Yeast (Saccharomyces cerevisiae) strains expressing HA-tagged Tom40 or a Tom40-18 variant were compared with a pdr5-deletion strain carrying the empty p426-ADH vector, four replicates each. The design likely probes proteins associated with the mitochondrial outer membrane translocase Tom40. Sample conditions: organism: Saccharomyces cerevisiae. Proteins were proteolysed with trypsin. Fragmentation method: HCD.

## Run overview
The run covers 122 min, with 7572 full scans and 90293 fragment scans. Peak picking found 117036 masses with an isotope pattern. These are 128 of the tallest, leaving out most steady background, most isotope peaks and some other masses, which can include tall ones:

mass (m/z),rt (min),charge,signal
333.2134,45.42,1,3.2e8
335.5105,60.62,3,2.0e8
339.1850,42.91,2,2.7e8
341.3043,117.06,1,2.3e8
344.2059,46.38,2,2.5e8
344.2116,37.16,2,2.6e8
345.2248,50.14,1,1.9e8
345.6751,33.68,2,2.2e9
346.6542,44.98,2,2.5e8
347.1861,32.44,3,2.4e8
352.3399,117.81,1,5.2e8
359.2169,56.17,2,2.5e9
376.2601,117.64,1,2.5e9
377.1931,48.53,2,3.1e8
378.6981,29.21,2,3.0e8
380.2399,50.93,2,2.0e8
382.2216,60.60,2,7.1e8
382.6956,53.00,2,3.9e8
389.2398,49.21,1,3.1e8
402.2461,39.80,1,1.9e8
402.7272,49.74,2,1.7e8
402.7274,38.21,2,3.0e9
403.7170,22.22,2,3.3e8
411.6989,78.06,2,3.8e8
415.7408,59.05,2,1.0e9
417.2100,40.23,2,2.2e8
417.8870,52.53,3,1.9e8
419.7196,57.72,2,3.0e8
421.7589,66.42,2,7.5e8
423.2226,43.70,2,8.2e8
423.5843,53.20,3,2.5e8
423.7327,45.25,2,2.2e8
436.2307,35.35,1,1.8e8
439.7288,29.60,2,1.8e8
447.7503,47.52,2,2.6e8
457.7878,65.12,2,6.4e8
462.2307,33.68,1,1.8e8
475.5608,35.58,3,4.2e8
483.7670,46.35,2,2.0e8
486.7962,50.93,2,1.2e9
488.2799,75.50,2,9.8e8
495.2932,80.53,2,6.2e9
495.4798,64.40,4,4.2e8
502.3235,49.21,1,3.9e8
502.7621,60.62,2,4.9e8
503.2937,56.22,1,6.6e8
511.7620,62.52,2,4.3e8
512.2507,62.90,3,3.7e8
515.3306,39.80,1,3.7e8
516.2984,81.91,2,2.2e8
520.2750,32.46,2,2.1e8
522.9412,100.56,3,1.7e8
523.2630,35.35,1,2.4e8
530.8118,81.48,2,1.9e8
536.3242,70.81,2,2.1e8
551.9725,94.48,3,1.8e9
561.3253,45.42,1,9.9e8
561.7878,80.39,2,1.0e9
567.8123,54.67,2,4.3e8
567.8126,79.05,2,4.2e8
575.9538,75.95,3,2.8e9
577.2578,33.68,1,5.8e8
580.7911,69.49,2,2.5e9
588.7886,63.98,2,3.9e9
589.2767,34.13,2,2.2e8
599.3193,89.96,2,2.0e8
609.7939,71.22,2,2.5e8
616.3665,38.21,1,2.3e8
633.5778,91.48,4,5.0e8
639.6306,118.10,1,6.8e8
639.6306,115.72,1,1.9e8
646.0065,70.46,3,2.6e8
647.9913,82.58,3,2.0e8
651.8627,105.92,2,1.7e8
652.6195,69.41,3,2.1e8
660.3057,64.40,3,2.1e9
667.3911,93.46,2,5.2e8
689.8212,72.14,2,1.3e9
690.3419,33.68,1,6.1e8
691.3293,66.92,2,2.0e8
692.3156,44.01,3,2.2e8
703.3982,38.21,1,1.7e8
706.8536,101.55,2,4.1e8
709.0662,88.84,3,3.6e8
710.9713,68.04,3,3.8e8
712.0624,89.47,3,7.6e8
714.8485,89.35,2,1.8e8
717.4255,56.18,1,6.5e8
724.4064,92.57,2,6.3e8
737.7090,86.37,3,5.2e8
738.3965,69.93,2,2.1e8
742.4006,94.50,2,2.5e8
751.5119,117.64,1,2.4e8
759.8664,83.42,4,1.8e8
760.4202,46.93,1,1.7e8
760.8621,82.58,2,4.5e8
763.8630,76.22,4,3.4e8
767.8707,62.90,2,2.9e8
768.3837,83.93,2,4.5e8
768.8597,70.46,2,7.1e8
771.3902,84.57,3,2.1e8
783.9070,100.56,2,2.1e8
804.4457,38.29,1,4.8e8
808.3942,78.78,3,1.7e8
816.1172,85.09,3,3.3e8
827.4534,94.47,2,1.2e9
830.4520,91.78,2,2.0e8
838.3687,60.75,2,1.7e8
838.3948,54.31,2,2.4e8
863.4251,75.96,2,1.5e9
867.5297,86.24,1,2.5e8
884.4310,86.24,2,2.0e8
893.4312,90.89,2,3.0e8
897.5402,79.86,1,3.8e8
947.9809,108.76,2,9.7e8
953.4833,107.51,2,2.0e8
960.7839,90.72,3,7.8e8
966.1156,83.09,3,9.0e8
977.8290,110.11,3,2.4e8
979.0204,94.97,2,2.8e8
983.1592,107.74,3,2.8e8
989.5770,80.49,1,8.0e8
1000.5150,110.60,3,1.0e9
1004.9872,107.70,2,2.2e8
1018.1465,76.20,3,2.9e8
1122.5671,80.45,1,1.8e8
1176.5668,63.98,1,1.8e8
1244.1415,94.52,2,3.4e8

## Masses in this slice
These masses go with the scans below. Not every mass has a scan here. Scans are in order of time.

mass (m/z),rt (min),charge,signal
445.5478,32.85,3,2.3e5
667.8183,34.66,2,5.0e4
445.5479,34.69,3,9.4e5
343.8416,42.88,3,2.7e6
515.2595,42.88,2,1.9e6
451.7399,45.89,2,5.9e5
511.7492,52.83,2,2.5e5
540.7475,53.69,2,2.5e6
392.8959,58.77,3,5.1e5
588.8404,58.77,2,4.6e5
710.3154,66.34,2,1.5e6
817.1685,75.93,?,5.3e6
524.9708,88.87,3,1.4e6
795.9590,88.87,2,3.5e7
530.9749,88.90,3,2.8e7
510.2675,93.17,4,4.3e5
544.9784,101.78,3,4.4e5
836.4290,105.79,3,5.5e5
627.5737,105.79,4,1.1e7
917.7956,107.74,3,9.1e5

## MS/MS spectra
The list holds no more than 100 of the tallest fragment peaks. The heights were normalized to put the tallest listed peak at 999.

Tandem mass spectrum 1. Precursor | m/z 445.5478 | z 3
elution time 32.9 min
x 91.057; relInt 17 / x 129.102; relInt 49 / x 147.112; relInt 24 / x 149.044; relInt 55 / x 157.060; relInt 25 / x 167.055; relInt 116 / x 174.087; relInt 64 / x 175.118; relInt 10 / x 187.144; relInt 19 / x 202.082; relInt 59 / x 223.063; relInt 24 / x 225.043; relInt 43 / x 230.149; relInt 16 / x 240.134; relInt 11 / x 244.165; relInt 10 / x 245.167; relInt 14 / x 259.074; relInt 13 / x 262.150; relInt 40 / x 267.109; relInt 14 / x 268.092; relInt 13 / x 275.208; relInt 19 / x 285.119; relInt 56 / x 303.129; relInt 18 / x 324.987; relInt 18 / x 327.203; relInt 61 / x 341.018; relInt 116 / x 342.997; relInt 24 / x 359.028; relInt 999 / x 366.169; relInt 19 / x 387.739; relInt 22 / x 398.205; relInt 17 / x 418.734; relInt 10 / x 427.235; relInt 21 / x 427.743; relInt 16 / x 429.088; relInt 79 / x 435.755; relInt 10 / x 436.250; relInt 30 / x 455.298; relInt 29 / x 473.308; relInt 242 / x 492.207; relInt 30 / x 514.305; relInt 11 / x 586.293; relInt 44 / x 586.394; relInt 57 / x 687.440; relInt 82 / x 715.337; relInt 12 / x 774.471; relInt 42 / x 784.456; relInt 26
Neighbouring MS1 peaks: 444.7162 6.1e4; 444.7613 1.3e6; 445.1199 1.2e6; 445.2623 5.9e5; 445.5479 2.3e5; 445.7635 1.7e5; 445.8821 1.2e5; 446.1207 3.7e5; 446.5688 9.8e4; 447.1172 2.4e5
Assigned peaks: y1 +R 175.118, y2 +S 262.150, y4 +N[Deamidated]D 492.207, b5 586.293, b6 +E 715.337, y6-H2O++ 366.169
Interpretation: RNLSDEKN[Deamidated]DSR, probability 0.70

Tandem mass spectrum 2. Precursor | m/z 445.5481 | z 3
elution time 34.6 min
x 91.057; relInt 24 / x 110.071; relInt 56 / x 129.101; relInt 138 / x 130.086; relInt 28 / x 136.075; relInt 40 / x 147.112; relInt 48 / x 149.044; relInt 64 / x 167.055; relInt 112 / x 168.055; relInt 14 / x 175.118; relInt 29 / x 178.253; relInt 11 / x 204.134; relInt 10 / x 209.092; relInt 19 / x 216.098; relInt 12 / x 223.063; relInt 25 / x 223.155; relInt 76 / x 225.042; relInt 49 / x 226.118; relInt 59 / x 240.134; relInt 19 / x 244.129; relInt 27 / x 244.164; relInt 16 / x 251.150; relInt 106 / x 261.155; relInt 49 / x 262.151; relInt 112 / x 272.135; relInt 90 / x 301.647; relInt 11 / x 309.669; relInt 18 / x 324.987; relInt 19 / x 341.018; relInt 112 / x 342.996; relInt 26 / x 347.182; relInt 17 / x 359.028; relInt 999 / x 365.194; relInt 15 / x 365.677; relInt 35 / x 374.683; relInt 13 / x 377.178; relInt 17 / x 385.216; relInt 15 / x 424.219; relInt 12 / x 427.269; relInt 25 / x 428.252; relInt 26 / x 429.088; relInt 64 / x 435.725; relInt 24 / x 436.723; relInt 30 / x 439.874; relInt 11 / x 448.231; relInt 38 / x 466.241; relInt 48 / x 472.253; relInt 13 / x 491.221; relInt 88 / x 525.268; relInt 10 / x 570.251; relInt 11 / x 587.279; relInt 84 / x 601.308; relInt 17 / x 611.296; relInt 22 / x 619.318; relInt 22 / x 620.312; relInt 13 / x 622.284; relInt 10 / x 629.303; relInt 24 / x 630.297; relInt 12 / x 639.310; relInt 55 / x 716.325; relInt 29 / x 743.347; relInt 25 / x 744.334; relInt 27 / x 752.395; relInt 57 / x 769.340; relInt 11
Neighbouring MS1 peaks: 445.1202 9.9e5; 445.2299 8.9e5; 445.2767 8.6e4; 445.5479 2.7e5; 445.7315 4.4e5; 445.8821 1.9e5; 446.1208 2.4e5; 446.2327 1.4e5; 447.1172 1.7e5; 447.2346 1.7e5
Assigned peaks: y1 +R 175.118, y2 +S 262.151, y3 +D 377.178, y4 +N 491.221, y5 +K 619.318, y6++ +E 374.683, b2 +RN[Deamidated] 272.135, b3 +L 385.216, b4 +S 472.253, b5 +D 587.279, b6 +E 716.325, y5-H2O 601.308, y5-NH3++ 301.647, y6-H2O++ 365.677, b5-NH3 570.251, prec-NH3+++ 439.874
Interpretation: RN[Deamidated]LSDEKNDSR, probability 0.99

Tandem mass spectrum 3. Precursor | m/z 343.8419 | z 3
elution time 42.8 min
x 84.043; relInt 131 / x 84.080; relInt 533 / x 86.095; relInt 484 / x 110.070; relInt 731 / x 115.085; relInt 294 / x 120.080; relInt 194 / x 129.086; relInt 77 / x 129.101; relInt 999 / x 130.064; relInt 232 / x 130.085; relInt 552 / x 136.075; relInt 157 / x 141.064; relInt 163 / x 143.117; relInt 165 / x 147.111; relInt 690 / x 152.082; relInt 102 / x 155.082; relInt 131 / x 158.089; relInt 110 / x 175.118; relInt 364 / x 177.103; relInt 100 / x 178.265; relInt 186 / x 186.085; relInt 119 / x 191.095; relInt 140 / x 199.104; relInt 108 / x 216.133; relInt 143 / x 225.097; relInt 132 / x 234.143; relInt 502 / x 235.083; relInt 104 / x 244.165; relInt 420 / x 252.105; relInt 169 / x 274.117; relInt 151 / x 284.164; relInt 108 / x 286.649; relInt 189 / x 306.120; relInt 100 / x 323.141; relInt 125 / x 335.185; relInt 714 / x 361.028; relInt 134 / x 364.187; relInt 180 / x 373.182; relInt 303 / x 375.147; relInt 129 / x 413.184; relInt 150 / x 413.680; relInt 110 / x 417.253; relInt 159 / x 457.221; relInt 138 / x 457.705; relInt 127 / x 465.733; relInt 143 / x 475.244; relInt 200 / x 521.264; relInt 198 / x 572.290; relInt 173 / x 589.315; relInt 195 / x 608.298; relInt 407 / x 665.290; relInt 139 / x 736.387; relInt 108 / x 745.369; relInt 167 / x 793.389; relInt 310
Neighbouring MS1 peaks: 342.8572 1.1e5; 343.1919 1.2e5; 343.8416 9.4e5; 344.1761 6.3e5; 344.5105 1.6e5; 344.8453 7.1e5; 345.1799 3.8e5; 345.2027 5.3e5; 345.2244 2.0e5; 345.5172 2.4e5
Assigned peaks: y1 +K 147.111, y2 +S 234.143, y4 +WT 521.264, y5 +S 608.298, y6++ +H 373.182, y1-H2O 129.101, y1-NH3 130.085, y2-H2O 216.133, a2 143.117, int(ANH) 323.141, immonium K-NH3 84.080, immonium H 110.070
Interpretation: VANHSWTSK, probability 0.99

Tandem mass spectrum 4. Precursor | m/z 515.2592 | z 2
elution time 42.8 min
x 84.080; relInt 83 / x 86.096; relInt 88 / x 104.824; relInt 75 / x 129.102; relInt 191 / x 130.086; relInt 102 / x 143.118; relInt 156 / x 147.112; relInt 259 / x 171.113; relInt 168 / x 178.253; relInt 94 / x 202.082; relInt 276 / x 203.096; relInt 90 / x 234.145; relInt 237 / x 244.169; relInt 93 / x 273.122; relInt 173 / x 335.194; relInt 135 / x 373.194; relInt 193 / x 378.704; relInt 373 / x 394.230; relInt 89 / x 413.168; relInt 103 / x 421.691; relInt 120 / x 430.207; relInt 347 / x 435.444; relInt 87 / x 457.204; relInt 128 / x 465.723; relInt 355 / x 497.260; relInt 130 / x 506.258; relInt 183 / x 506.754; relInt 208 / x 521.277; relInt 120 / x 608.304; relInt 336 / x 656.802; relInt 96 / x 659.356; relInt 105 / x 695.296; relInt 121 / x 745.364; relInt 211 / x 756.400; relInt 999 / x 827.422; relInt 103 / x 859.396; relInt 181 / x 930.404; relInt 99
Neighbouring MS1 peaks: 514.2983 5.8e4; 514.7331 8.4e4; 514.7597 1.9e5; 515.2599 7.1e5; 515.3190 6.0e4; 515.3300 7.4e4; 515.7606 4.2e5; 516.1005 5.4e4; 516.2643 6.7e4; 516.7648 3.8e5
Same neutral mass as scan 3, in a different charge state and at about the same time. The peaks in common include that scan's y1, y2, y4 and y5.
Assigned peaks: y1 +K 147.112, y2 +S 234.145, y3 +T 335.194, y4 +W 521.277, y5 +S 608.304, y6 +H 745.364, y7++ +N 430.207, y8++ +A 465.723, b2 +VA 171.113, y1-H2O 129.102, y1-NH3 130.086, y7-NH3++ 421.691, b4-NH3++ 203.096, a2 143.118, prec-H2O++ 506.258, immonium K-NH3 84.080
Interpretation: VANHSWTSK, probability 0.99

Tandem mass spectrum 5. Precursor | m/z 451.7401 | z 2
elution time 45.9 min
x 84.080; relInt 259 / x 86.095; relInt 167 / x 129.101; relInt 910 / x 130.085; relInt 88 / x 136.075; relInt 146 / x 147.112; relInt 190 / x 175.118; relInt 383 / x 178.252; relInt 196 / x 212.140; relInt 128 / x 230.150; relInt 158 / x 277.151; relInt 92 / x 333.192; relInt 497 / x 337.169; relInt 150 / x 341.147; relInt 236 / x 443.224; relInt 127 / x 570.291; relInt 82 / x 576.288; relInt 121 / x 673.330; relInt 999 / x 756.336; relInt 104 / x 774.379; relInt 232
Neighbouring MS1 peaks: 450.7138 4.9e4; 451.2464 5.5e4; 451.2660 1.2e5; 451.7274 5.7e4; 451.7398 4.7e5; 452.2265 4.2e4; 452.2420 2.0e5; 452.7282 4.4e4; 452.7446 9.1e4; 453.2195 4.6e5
Assigned peaks: y1 +K 147.112, y2 +W 333.192, y6 673.330, y6++ 337.169, y7 +T 774.379, b2 +KT 230.150, b6 570.291, y1-H2O 129.101, y1-NH3 130.085, b2-H2O 212.140, prec-NH3++ 443.224, int(PAGD) 341.147, immonium K-NH3 84.080
Interpretation: KTPAGDWK, probability 0.99

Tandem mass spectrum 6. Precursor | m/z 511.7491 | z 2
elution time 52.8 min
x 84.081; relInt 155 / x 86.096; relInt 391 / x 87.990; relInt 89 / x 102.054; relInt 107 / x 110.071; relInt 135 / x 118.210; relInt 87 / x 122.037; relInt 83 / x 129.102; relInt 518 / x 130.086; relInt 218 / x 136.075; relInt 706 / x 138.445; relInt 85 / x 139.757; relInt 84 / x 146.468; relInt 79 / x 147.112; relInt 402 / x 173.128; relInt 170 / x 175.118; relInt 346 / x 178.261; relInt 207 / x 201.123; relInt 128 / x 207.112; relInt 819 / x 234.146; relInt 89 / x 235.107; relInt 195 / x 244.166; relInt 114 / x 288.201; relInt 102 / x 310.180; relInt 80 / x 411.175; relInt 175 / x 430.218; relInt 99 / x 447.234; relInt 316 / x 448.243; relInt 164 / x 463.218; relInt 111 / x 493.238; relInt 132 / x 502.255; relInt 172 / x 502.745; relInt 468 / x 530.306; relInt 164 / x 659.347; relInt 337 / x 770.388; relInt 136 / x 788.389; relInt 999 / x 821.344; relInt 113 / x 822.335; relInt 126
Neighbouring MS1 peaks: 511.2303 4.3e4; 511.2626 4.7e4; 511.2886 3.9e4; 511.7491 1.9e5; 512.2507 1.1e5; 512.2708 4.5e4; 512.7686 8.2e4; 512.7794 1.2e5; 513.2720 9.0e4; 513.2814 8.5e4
Assigned peaks: y1 +R 175.118, y2 +L 288.201, y4 +NQ 530.306, y5 +E 659.347, y6 +E 788.389, b2 +AY 235.107, y6-H2O 770.388, a2 207.112, prec-H2O++ 502.745, immonium L/I 86.096, immonium E 102.054, immonium Y 136.075
Interpretation: AYEENQLR, probability 0.99

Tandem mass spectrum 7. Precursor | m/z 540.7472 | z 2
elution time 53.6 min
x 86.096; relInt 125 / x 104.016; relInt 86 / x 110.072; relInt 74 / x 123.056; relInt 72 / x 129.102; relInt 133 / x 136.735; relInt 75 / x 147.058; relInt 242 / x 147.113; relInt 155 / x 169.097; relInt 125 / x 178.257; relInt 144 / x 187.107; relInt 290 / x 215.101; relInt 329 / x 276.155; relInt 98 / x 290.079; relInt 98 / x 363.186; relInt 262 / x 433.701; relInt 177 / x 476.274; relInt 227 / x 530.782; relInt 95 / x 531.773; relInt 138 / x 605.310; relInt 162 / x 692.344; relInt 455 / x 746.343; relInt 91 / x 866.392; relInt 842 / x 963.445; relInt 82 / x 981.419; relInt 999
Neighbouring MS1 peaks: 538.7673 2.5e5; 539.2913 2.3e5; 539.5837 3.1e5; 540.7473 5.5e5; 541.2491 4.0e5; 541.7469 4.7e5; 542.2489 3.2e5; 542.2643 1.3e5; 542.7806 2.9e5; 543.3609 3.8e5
Assigned peaks: y1 +K 147.113, y2 +E 276.155, y3 +S 363.186, y4 +L 476.274, y5 +E 605.310, y6 +S 692.344, y7 +C[+71.0371] 866.392, y7++ 433.701, y8 +D 981.419, b2 +VD 215.101, y1-H2O 129.102, a2 187.107, int(DC[+71.0371]) 290.079, immonium L/I 86.096
Interpretation: VDC[+71.0371]SELSEK, probability 0.90

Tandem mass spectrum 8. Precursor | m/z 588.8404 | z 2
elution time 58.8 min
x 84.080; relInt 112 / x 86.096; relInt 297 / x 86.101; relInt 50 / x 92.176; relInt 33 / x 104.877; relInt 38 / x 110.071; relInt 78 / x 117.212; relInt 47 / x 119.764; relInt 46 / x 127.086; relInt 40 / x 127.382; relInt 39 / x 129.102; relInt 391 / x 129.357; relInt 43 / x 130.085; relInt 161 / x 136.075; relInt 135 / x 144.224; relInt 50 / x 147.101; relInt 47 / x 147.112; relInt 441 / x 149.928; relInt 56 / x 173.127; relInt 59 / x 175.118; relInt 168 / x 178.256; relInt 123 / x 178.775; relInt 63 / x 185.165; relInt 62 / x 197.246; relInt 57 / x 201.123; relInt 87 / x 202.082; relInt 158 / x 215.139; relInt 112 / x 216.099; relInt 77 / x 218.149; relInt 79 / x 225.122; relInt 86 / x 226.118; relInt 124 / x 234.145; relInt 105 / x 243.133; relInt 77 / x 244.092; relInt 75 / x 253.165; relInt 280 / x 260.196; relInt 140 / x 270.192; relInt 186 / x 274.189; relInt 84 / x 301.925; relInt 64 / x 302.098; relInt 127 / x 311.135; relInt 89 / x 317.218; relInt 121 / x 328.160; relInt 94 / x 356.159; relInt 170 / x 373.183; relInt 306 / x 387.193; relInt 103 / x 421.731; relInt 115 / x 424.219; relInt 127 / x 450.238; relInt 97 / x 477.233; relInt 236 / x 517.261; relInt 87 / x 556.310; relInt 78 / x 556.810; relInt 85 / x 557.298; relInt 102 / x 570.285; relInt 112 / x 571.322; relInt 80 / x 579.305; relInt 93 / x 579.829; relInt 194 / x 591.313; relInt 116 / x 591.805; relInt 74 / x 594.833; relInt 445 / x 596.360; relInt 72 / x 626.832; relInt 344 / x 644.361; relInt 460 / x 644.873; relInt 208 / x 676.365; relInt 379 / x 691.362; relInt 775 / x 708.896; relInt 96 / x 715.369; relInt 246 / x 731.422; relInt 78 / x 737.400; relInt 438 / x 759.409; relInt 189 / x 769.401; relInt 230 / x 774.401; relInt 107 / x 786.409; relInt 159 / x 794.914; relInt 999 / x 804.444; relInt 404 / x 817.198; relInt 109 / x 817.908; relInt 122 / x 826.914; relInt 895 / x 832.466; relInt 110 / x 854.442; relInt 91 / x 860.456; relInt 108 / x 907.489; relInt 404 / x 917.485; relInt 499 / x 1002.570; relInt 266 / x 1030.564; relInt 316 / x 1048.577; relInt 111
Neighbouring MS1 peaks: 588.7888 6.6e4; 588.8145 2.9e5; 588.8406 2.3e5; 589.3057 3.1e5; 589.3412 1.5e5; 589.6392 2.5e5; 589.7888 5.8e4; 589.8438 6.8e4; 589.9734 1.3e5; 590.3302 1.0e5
Assigned peaks: y1 +K 147.112, y2 +L 260.196, y3 +G 317.218, y9 907.489, b2 +LR 270.192, b6 596.360, b7 +Y 759.409, b8 +T 860.456, b9 +G 917.485, b10 +L 1030.564, y1-H2O 129.102, y1-NH3 130.085, b2-NH3 253.165, b8-H2O++ 421.731, b9-H2O++ 450.238, a7 731.422, a8 832.466, a10 1002.570, prec-H2O++ 579.829, immonium K-NH3 84.080, immonium L/I 86.096, immonium Y 136.075
Interpretation: LRPTAGYTGLK, probability 0.99

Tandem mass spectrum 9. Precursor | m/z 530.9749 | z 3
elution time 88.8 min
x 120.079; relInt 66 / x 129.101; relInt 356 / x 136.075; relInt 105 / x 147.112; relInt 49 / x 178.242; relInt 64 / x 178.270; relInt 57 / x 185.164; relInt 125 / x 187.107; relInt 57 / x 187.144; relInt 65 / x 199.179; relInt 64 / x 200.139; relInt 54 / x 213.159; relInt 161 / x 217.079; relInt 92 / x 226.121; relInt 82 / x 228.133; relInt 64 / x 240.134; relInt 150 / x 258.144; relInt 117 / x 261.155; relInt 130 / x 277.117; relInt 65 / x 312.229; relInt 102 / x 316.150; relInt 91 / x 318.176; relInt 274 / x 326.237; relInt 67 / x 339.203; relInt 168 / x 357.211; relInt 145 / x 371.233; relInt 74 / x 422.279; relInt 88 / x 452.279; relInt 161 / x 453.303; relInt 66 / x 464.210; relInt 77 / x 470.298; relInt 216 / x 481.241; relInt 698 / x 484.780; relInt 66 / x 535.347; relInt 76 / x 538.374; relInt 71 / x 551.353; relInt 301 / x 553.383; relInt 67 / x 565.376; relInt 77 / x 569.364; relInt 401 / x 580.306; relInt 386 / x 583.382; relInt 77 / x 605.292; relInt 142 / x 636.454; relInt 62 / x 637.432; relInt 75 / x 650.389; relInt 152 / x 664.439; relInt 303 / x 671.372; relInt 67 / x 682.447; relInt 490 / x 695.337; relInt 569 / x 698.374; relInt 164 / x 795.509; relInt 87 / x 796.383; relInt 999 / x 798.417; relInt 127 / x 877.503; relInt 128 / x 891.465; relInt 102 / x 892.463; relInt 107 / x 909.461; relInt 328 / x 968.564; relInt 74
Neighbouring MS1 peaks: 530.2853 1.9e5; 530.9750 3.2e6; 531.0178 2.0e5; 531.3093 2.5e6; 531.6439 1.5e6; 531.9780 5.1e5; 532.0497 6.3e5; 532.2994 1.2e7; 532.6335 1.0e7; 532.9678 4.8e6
Assigned peaks: y1 +K 147.112, y2 +N 261.155, y3 +G 318.176, y4 +Y 481.241, y5 +V 580.306, y6 +D 695.337, y7 +T 796.383, y8 +L 909.461, b2 +EK 258.144, b3 +V 357.211, b4 +I 470.298, b5 +V 569.364, b6 +I 682.447, y1-H2O 129.101, y4-NH3 464.210, b2-H2O 240.134, b3-H2O 339.203, b5-H2O 551.353, b6-H2O 664.439, int(VI-CO) 185.164, int(VI) 213.159, int(VIV) 312.229, int(TDV) 316.150, immonium Y 136.075
Interpretation: EKVIVILTDVYGNK, probability 0.99

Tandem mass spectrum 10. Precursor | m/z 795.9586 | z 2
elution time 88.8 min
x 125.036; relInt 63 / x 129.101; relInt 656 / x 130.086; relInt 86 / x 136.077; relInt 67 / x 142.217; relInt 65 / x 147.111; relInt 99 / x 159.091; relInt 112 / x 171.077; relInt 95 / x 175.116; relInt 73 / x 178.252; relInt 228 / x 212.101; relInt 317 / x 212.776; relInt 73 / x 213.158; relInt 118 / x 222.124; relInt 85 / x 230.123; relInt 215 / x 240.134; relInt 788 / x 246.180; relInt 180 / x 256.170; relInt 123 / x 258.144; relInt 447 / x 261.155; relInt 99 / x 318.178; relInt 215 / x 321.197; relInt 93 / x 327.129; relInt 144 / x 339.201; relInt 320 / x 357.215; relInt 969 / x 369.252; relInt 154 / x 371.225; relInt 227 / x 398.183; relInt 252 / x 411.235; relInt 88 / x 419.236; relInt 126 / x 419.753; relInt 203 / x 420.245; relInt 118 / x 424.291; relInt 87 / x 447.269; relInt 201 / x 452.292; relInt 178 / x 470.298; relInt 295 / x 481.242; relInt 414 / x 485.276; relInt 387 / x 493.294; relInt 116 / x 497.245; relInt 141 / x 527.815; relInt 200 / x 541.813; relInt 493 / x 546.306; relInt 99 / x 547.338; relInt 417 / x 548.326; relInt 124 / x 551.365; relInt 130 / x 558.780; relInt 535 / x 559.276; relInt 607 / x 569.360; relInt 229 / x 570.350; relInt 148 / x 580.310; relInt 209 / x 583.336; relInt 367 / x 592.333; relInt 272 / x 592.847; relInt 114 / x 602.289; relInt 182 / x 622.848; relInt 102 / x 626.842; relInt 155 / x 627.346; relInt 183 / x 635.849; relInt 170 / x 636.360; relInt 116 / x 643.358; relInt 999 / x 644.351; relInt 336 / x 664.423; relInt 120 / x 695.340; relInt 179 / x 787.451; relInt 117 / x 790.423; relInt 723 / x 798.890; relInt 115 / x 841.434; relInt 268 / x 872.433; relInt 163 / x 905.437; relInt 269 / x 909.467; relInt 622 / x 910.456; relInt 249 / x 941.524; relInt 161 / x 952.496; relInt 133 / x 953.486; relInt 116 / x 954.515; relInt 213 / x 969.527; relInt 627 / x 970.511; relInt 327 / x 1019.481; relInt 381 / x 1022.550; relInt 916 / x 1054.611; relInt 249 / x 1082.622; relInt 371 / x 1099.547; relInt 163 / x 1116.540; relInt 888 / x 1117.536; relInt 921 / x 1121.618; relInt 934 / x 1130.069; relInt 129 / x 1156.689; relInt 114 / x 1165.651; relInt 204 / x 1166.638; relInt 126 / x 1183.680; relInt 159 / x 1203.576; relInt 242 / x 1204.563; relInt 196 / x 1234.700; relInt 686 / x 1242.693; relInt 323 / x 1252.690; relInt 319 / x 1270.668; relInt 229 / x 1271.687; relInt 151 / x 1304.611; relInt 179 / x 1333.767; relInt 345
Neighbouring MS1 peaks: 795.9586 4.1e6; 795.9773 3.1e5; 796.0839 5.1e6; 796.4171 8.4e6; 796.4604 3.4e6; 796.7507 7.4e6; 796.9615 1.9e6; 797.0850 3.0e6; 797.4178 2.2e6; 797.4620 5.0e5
The same neutral mass as scan 9, in a different charge state and at about the same time. The peaks in common include that scan's b5, y1, y2, y3, y4, y5, y6 and y8.
Assigned peaks: y1 +K 147.111, y2 +N 261.155, y3 +G 318.178, y4 +Y 481.242, y5 +V 580.310, y6 +D 695.340, y8 +LT 909.467, y9 +I 1022.550, y10 +V 1121.618, y11 +I 1234.700, y12 +V 1333.767, b2 +EK 258.144, b3 +V 357.215, b4 +I 470.298, b5 +V 569.360, y1-H2O 129.101, y1-NH3 130.086, b2-H2O 240.134, b3-H2O 339.201, b4-H2O 452.292, b10-NH3++ 547.338, prec-NH3++ 787.451, immonium Y 136.077
Interpretation: EKVIVILTDVYGNK, probability 0.99

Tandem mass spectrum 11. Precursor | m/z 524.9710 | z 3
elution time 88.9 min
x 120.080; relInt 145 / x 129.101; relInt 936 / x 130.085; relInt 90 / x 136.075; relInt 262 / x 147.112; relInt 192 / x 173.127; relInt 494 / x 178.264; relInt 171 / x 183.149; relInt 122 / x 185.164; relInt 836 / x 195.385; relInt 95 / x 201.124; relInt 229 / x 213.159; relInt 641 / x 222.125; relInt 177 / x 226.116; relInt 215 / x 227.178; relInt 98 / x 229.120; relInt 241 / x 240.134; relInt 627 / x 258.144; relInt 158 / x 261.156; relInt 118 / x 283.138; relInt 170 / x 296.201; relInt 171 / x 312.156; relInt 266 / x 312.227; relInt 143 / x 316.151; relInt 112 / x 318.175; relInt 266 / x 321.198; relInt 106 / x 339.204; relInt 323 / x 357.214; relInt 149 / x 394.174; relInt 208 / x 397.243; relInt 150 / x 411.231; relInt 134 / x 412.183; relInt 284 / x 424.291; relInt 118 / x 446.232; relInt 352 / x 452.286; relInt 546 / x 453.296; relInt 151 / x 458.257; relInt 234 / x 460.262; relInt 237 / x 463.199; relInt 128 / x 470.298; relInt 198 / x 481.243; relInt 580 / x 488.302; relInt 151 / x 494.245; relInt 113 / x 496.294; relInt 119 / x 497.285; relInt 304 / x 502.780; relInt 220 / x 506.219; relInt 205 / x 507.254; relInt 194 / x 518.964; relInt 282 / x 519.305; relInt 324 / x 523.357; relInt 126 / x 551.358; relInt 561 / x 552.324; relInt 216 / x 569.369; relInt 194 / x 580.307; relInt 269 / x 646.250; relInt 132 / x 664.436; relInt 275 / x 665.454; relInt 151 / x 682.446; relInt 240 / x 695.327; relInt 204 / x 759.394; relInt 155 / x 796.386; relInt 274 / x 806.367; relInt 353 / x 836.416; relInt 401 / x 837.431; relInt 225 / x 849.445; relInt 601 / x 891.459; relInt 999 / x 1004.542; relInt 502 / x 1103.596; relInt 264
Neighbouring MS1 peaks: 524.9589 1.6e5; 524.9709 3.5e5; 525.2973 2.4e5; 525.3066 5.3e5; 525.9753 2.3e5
Against scan 10, this peptide measures about 18.01 Da lighter. The peaks in common include scan 10's b4, b5, y1, y2, y3, y4, y5 and y6. Shifted by that mass: that scan's y8 to 891.459, y9 to 1004.542, y10 to 1103.596.
Assigned peaks: y1 +K 147.112, y2 +N 261.156, y3 +G 318.175, y4 +Y 481.243, y5 +V 580.307, y6 +D 695.327, y8 +LT[Dehydrated] 891.459, y8++ 446.232, y9 +I 1004.542, y9++ 502.780, y10 +V 1103.596, b2 +EK 258.144, b3 +V 357.214, b4 +I 470.298, b5 +V 569.369, b6 +I 682.446, y1-H2O 129.101, y1-NH3 130.085, b2-H2O 240.134, b3-H2O 339.204, b4-H2O 452.286, b5-H2O 551.358, b6-H2O 664.436, b9-H2O++ 488.302, prec-H2O+++ 518.964, prec-NH3+++ 519.305, int(VI-CO) 185.164, int(VI) 213.159, int(LT[Dehydrated]D) 312.156, int(VIV) 312.227, immonium Y 136.075
Interpretation: EKVIVILT[Dehydrated]DVYGNK, probability 0.55

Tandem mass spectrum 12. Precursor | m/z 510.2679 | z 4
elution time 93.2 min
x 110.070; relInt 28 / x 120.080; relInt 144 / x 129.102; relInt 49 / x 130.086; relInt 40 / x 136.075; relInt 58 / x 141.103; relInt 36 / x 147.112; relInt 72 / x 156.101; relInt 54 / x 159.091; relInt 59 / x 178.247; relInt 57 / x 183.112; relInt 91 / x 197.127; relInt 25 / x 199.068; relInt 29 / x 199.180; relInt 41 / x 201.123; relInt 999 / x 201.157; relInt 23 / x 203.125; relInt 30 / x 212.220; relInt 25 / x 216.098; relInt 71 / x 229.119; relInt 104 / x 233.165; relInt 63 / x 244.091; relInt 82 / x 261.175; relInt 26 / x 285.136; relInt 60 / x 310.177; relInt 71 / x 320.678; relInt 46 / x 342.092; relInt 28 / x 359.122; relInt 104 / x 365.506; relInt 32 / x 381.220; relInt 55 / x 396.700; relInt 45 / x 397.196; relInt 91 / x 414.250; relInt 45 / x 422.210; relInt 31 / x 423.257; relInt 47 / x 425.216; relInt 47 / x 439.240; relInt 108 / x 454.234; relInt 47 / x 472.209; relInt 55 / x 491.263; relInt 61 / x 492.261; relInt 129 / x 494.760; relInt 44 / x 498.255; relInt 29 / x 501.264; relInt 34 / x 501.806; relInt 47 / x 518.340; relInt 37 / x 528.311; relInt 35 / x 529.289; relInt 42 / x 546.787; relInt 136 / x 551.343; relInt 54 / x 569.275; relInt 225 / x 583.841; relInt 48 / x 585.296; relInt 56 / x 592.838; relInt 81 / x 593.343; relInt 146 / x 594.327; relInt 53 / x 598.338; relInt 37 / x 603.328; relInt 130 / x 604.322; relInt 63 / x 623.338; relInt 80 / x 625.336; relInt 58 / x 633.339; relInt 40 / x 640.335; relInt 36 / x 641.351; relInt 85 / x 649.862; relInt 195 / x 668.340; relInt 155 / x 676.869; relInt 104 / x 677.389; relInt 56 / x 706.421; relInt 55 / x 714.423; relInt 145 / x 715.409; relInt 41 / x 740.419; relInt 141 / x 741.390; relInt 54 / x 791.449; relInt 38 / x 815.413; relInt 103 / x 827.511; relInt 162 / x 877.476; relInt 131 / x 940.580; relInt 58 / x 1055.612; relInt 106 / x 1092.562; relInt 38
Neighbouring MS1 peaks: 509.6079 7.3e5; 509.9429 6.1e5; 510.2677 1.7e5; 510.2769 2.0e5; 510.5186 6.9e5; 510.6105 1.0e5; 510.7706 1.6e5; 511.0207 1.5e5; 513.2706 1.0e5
Assigned peaks: none
Interpretation: no confident match

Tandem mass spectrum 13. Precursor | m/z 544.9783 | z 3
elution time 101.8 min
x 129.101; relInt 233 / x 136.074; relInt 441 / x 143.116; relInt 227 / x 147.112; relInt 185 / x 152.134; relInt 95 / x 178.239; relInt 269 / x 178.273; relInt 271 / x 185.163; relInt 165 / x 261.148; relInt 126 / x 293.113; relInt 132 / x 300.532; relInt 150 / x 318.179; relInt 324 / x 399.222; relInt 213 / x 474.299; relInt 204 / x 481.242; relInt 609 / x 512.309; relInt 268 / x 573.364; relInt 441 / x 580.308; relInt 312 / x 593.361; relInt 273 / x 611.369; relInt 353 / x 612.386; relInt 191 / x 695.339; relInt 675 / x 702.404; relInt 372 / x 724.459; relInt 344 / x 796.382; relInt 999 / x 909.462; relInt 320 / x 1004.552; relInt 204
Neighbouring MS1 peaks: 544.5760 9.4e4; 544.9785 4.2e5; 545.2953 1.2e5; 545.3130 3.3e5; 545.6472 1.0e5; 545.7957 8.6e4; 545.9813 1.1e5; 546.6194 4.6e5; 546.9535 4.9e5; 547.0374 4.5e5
Relative to scan 9, the neutral mass is about 42.01 Da heavier. Recurring here: that scan's y1, y3, y4, y5, y6, y7 and y8. Moved by the same mass: that scan's b3 to 399.222, b4 to 512.309, b5 to 611.369, b6 to 724.459.
Assigned peaks: y1 +K 147.112, y3 +GN 318.179, y4 +Y 481.242, y5 +V 580.308, y6 +D 695.339, y7 +T 796.382, y8 +L 909.462, b3 +[Acetyl]-EKV 399.222, b4 +I 512.309, b5 +V 611.369, b6 +I 724.459, y1-H2O 129.101, y9-H2O 1004.552, b5-H2O 593.361, immonium Y 136.074
Interpretation: [Acetyl]-EKVIVILTDVYGNK, probability 0.70 / EK[Acetyl]VIVILTDVYGNK, probability 0.10
Positional isomers that this scan does not fully resolve.

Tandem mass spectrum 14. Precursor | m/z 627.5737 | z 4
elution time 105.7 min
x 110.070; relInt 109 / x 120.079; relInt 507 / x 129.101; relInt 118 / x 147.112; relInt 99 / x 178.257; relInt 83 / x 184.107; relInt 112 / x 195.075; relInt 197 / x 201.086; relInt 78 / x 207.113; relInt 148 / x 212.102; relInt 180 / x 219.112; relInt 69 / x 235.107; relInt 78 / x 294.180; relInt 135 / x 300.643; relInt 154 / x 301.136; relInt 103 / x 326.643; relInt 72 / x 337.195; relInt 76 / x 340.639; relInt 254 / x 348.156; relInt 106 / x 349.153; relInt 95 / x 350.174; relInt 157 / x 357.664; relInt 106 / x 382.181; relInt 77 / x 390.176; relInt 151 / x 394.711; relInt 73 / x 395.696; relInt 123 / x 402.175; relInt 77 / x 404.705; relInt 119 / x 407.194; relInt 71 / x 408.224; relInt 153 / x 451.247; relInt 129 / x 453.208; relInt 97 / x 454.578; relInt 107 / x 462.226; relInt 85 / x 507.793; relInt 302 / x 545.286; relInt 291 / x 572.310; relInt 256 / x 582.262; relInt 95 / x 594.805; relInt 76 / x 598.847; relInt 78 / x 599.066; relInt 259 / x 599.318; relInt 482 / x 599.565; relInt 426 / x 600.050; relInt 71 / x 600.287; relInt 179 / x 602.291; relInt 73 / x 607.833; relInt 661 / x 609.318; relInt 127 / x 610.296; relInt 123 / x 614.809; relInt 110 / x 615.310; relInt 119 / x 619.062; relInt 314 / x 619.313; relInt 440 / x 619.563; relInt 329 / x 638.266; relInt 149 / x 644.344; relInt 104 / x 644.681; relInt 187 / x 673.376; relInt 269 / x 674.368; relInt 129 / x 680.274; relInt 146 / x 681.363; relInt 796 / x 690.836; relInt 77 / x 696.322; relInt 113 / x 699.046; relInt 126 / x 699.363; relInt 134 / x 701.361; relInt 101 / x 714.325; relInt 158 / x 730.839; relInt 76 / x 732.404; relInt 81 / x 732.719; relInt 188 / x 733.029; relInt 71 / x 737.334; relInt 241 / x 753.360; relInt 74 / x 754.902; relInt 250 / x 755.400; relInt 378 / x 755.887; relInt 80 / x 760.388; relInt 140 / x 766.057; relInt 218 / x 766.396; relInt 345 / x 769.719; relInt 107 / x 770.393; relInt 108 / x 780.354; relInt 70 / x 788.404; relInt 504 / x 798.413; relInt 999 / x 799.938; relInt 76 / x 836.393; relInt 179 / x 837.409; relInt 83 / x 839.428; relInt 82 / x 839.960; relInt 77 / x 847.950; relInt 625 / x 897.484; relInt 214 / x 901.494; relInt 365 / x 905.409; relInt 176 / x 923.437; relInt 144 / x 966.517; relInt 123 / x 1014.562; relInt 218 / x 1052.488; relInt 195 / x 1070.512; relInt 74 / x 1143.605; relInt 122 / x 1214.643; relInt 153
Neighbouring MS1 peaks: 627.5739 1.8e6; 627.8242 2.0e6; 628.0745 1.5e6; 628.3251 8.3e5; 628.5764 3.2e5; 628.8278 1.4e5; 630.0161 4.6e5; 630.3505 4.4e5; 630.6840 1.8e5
Assigned peaks: y1 +K 147.112, y2 +F 294.180, y3 +N 408.224, y4 +H 545.286, y5 +K 673.376, y5++ 337.195, y6 +D 788.404, y6++ 394.711, y7 +L 901.494, y7++ 451.247, y8 +L 1014.562, y8++ 507.793, y9 +E 1143.605, y9++ 572.310, y10 +A 1214.643, y10++ 607.833, y11++ +F 681.363, y11+++ 454.578, y12++ +F 754.902, y13++ +S 798.413, y14++ +V 847.950, y15++ +V 897.484, y16+++ +H 644.344, y19+++ +TTY 766.057, y20++++ +P 599.066, b2 +NP 212.102, b6 714.325, b6++ 357.664, b7++ +V 407.194, y1-H2O 129.101, y6-H2O 770.393, y10-NH3++ 599.318, y14-NH3++ 839.428, b2-NH3 195.075, b6-H2O 696.322, b6-NH3++ 349.153, a2 184.107, int(AE) 201.086, int(SF-CO) 207.113, int(FA) 219.112, int(SF) 235.107, int(FAE) 348.156, int(TYH) 402.175, immonium H 110.070, immonium F 120.079, y16+++ 13C 644.681, y12++ 13C 755.400, y19+++ 13C 766.396
Interpretation: NPTTYHVVSFFAELLDKHNFK, probability 0.99

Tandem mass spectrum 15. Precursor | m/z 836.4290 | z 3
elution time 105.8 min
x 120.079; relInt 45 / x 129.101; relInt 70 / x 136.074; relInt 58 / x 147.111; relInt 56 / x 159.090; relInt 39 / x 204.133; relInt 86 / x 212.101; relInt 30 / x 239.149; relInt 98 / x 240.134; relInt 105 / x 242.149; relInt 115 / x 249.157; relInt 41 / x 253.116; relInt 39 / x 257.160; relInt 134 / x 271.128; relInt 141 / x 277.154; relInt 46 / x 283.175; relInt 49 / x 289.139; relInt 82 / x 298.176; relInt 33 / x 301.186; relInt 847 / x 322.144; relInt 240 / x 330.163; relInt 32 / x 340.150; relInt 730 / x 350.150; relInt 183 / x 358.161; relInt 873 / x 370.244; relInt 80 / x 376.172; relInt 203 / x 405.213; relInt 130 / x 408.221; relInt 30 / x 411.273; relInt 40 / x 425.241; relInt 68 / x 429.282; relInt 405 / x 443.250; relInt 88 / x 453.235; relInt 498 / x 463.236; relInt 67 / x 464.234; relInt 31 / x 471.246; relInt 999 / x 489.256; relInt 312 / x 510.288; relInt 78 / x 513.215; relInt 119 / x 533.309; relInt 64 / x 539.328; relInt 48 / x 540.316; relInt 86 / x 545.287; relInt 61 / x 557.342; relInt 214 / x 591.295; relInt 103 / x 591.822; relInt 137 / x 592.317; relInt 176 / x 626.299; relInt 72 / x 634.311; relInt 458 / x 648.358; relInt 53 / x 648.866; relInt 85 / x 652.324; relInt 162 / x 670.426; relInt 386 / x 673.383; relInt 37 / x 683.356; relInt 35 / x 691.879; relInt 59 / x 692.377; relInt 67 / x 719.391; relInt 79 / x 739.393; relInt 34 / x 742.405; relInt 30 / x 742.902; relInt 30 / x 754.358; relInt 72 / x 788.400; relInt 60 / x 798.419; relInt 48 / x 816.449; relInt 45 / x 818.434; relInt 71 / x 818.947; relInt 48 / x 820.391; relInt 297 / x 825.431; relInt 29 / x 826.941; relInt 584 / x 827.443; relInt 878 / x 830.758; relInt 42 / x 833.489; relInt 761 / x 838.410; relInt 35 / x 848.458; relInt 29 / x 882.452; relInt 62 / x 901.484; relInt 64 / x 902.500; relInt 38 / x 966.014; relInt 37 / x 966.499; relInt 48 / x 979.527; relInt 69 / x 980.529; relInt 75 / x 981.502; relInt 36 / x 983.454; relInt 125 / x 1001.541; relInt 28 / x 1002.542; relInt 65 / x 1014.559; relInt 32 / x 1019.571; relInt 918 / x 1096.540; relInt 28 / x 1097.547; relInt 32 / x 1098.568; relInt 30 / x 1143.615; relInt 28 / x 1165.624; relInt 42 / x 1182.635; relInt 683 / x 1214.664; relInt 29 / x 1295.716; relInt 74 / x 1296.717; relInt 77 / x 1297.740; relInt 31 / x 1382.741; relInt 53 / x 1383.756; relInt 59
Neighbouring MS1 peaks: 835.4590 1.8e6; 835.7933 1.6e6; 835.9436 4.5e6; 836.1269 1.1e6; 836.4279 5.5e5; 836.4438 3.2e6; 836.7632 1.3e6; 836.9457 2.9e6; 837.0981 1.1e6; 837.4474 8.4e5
Same neutral mass as scan 14, in a different charge state and at about the same time. Recurring here: scan 14's y4, y5, y6, y7, y8, y9, y10 and y13++.
Assigned peaks: y1 +K 147.111, y3 +NF 408.221, y4 +H 545.287, y5 +K 673.383, y6 +D 788.400, y7 +L 901.484, y8 +L 1014.559, y9 +E 1143.615, y10 +A 1214.664, y13++ +SFF 798.419, y16++ +HVV 966.014, b2 +NP 212.101, y1-H2O 129.101, y2-NH3 277.154, b19-H2O++ 1098.568, prec-NH3+++ 830.758, immonium F 120.079, immonium Y 136.074
Interpretation: NPTTYHVVSFFAELLDKHNFK, probability 0.90

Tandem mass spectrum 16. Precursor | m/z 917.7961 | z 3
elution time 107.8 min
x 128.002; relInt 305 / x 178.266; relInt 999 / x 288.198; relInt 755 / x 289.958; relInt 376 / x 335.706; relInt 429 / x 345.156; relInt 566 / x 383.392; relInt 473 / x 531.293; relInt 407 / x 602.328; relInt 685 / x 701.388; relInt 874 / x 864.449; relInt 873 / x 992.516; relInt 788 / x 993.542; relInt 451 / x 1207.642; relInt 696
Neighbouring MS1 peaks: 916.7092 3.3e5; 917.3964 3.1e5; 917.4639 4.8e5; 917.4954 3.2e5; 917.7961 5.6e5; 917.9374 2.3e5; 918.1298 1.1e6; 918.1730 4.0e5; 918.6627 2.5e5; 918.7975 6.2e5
Assigned peaks: y2 +LR 288.198, y5 +AGD 531.293, y6 +A 602.328, y7 +V 701.388, y8 +Y 864.449, y9 +Q 992.516, b3 +TGW 345.156
Interpretation: TGWLVEIVNYNVENQQYVAAGDLR, probability 0.90

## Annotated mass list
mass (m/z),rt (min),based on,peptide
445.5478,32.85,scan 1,RNLSDEKN[Deamidated]DSR (uncertain)
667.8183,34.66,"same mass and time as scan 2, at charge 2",RN[Deamidated]LSDEKNDSR
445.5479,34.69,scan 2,RN[Deamidated]LSDEKNDSR
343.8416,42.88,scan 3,VANHSWTSK
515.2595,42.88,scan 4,VANHSWTSK
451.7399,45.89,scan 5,KTPAGDWK
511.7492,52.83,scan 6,AYEENQLR
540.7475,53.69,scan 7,VDC[+71.0371]SELSEK
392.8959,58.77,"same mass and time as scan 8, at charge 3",LRPTAGYTGLK
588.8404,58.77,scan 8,LRPTAGYTGLK
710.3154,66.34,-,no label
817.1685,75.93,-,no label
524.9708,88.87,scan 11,EKVIVILT[Dehydrated]DVYGNK (uncertain)
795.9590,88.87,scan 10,EKVIVILTDVYGNK
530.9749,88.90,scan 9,EKVIVILTDVYGNK
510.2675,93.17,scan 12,no label
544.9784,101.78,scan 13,[Acetyl]-EKVIVILTDVYGNK (uncertain)
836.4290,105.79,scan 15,NPTTYHVVSFFAELLDKHNFK
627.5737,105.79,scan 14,NPTTYHVVSFFAELLDKHNFK
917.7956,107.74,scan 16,TGWLVEIVNYNVENQQYVAAGDLR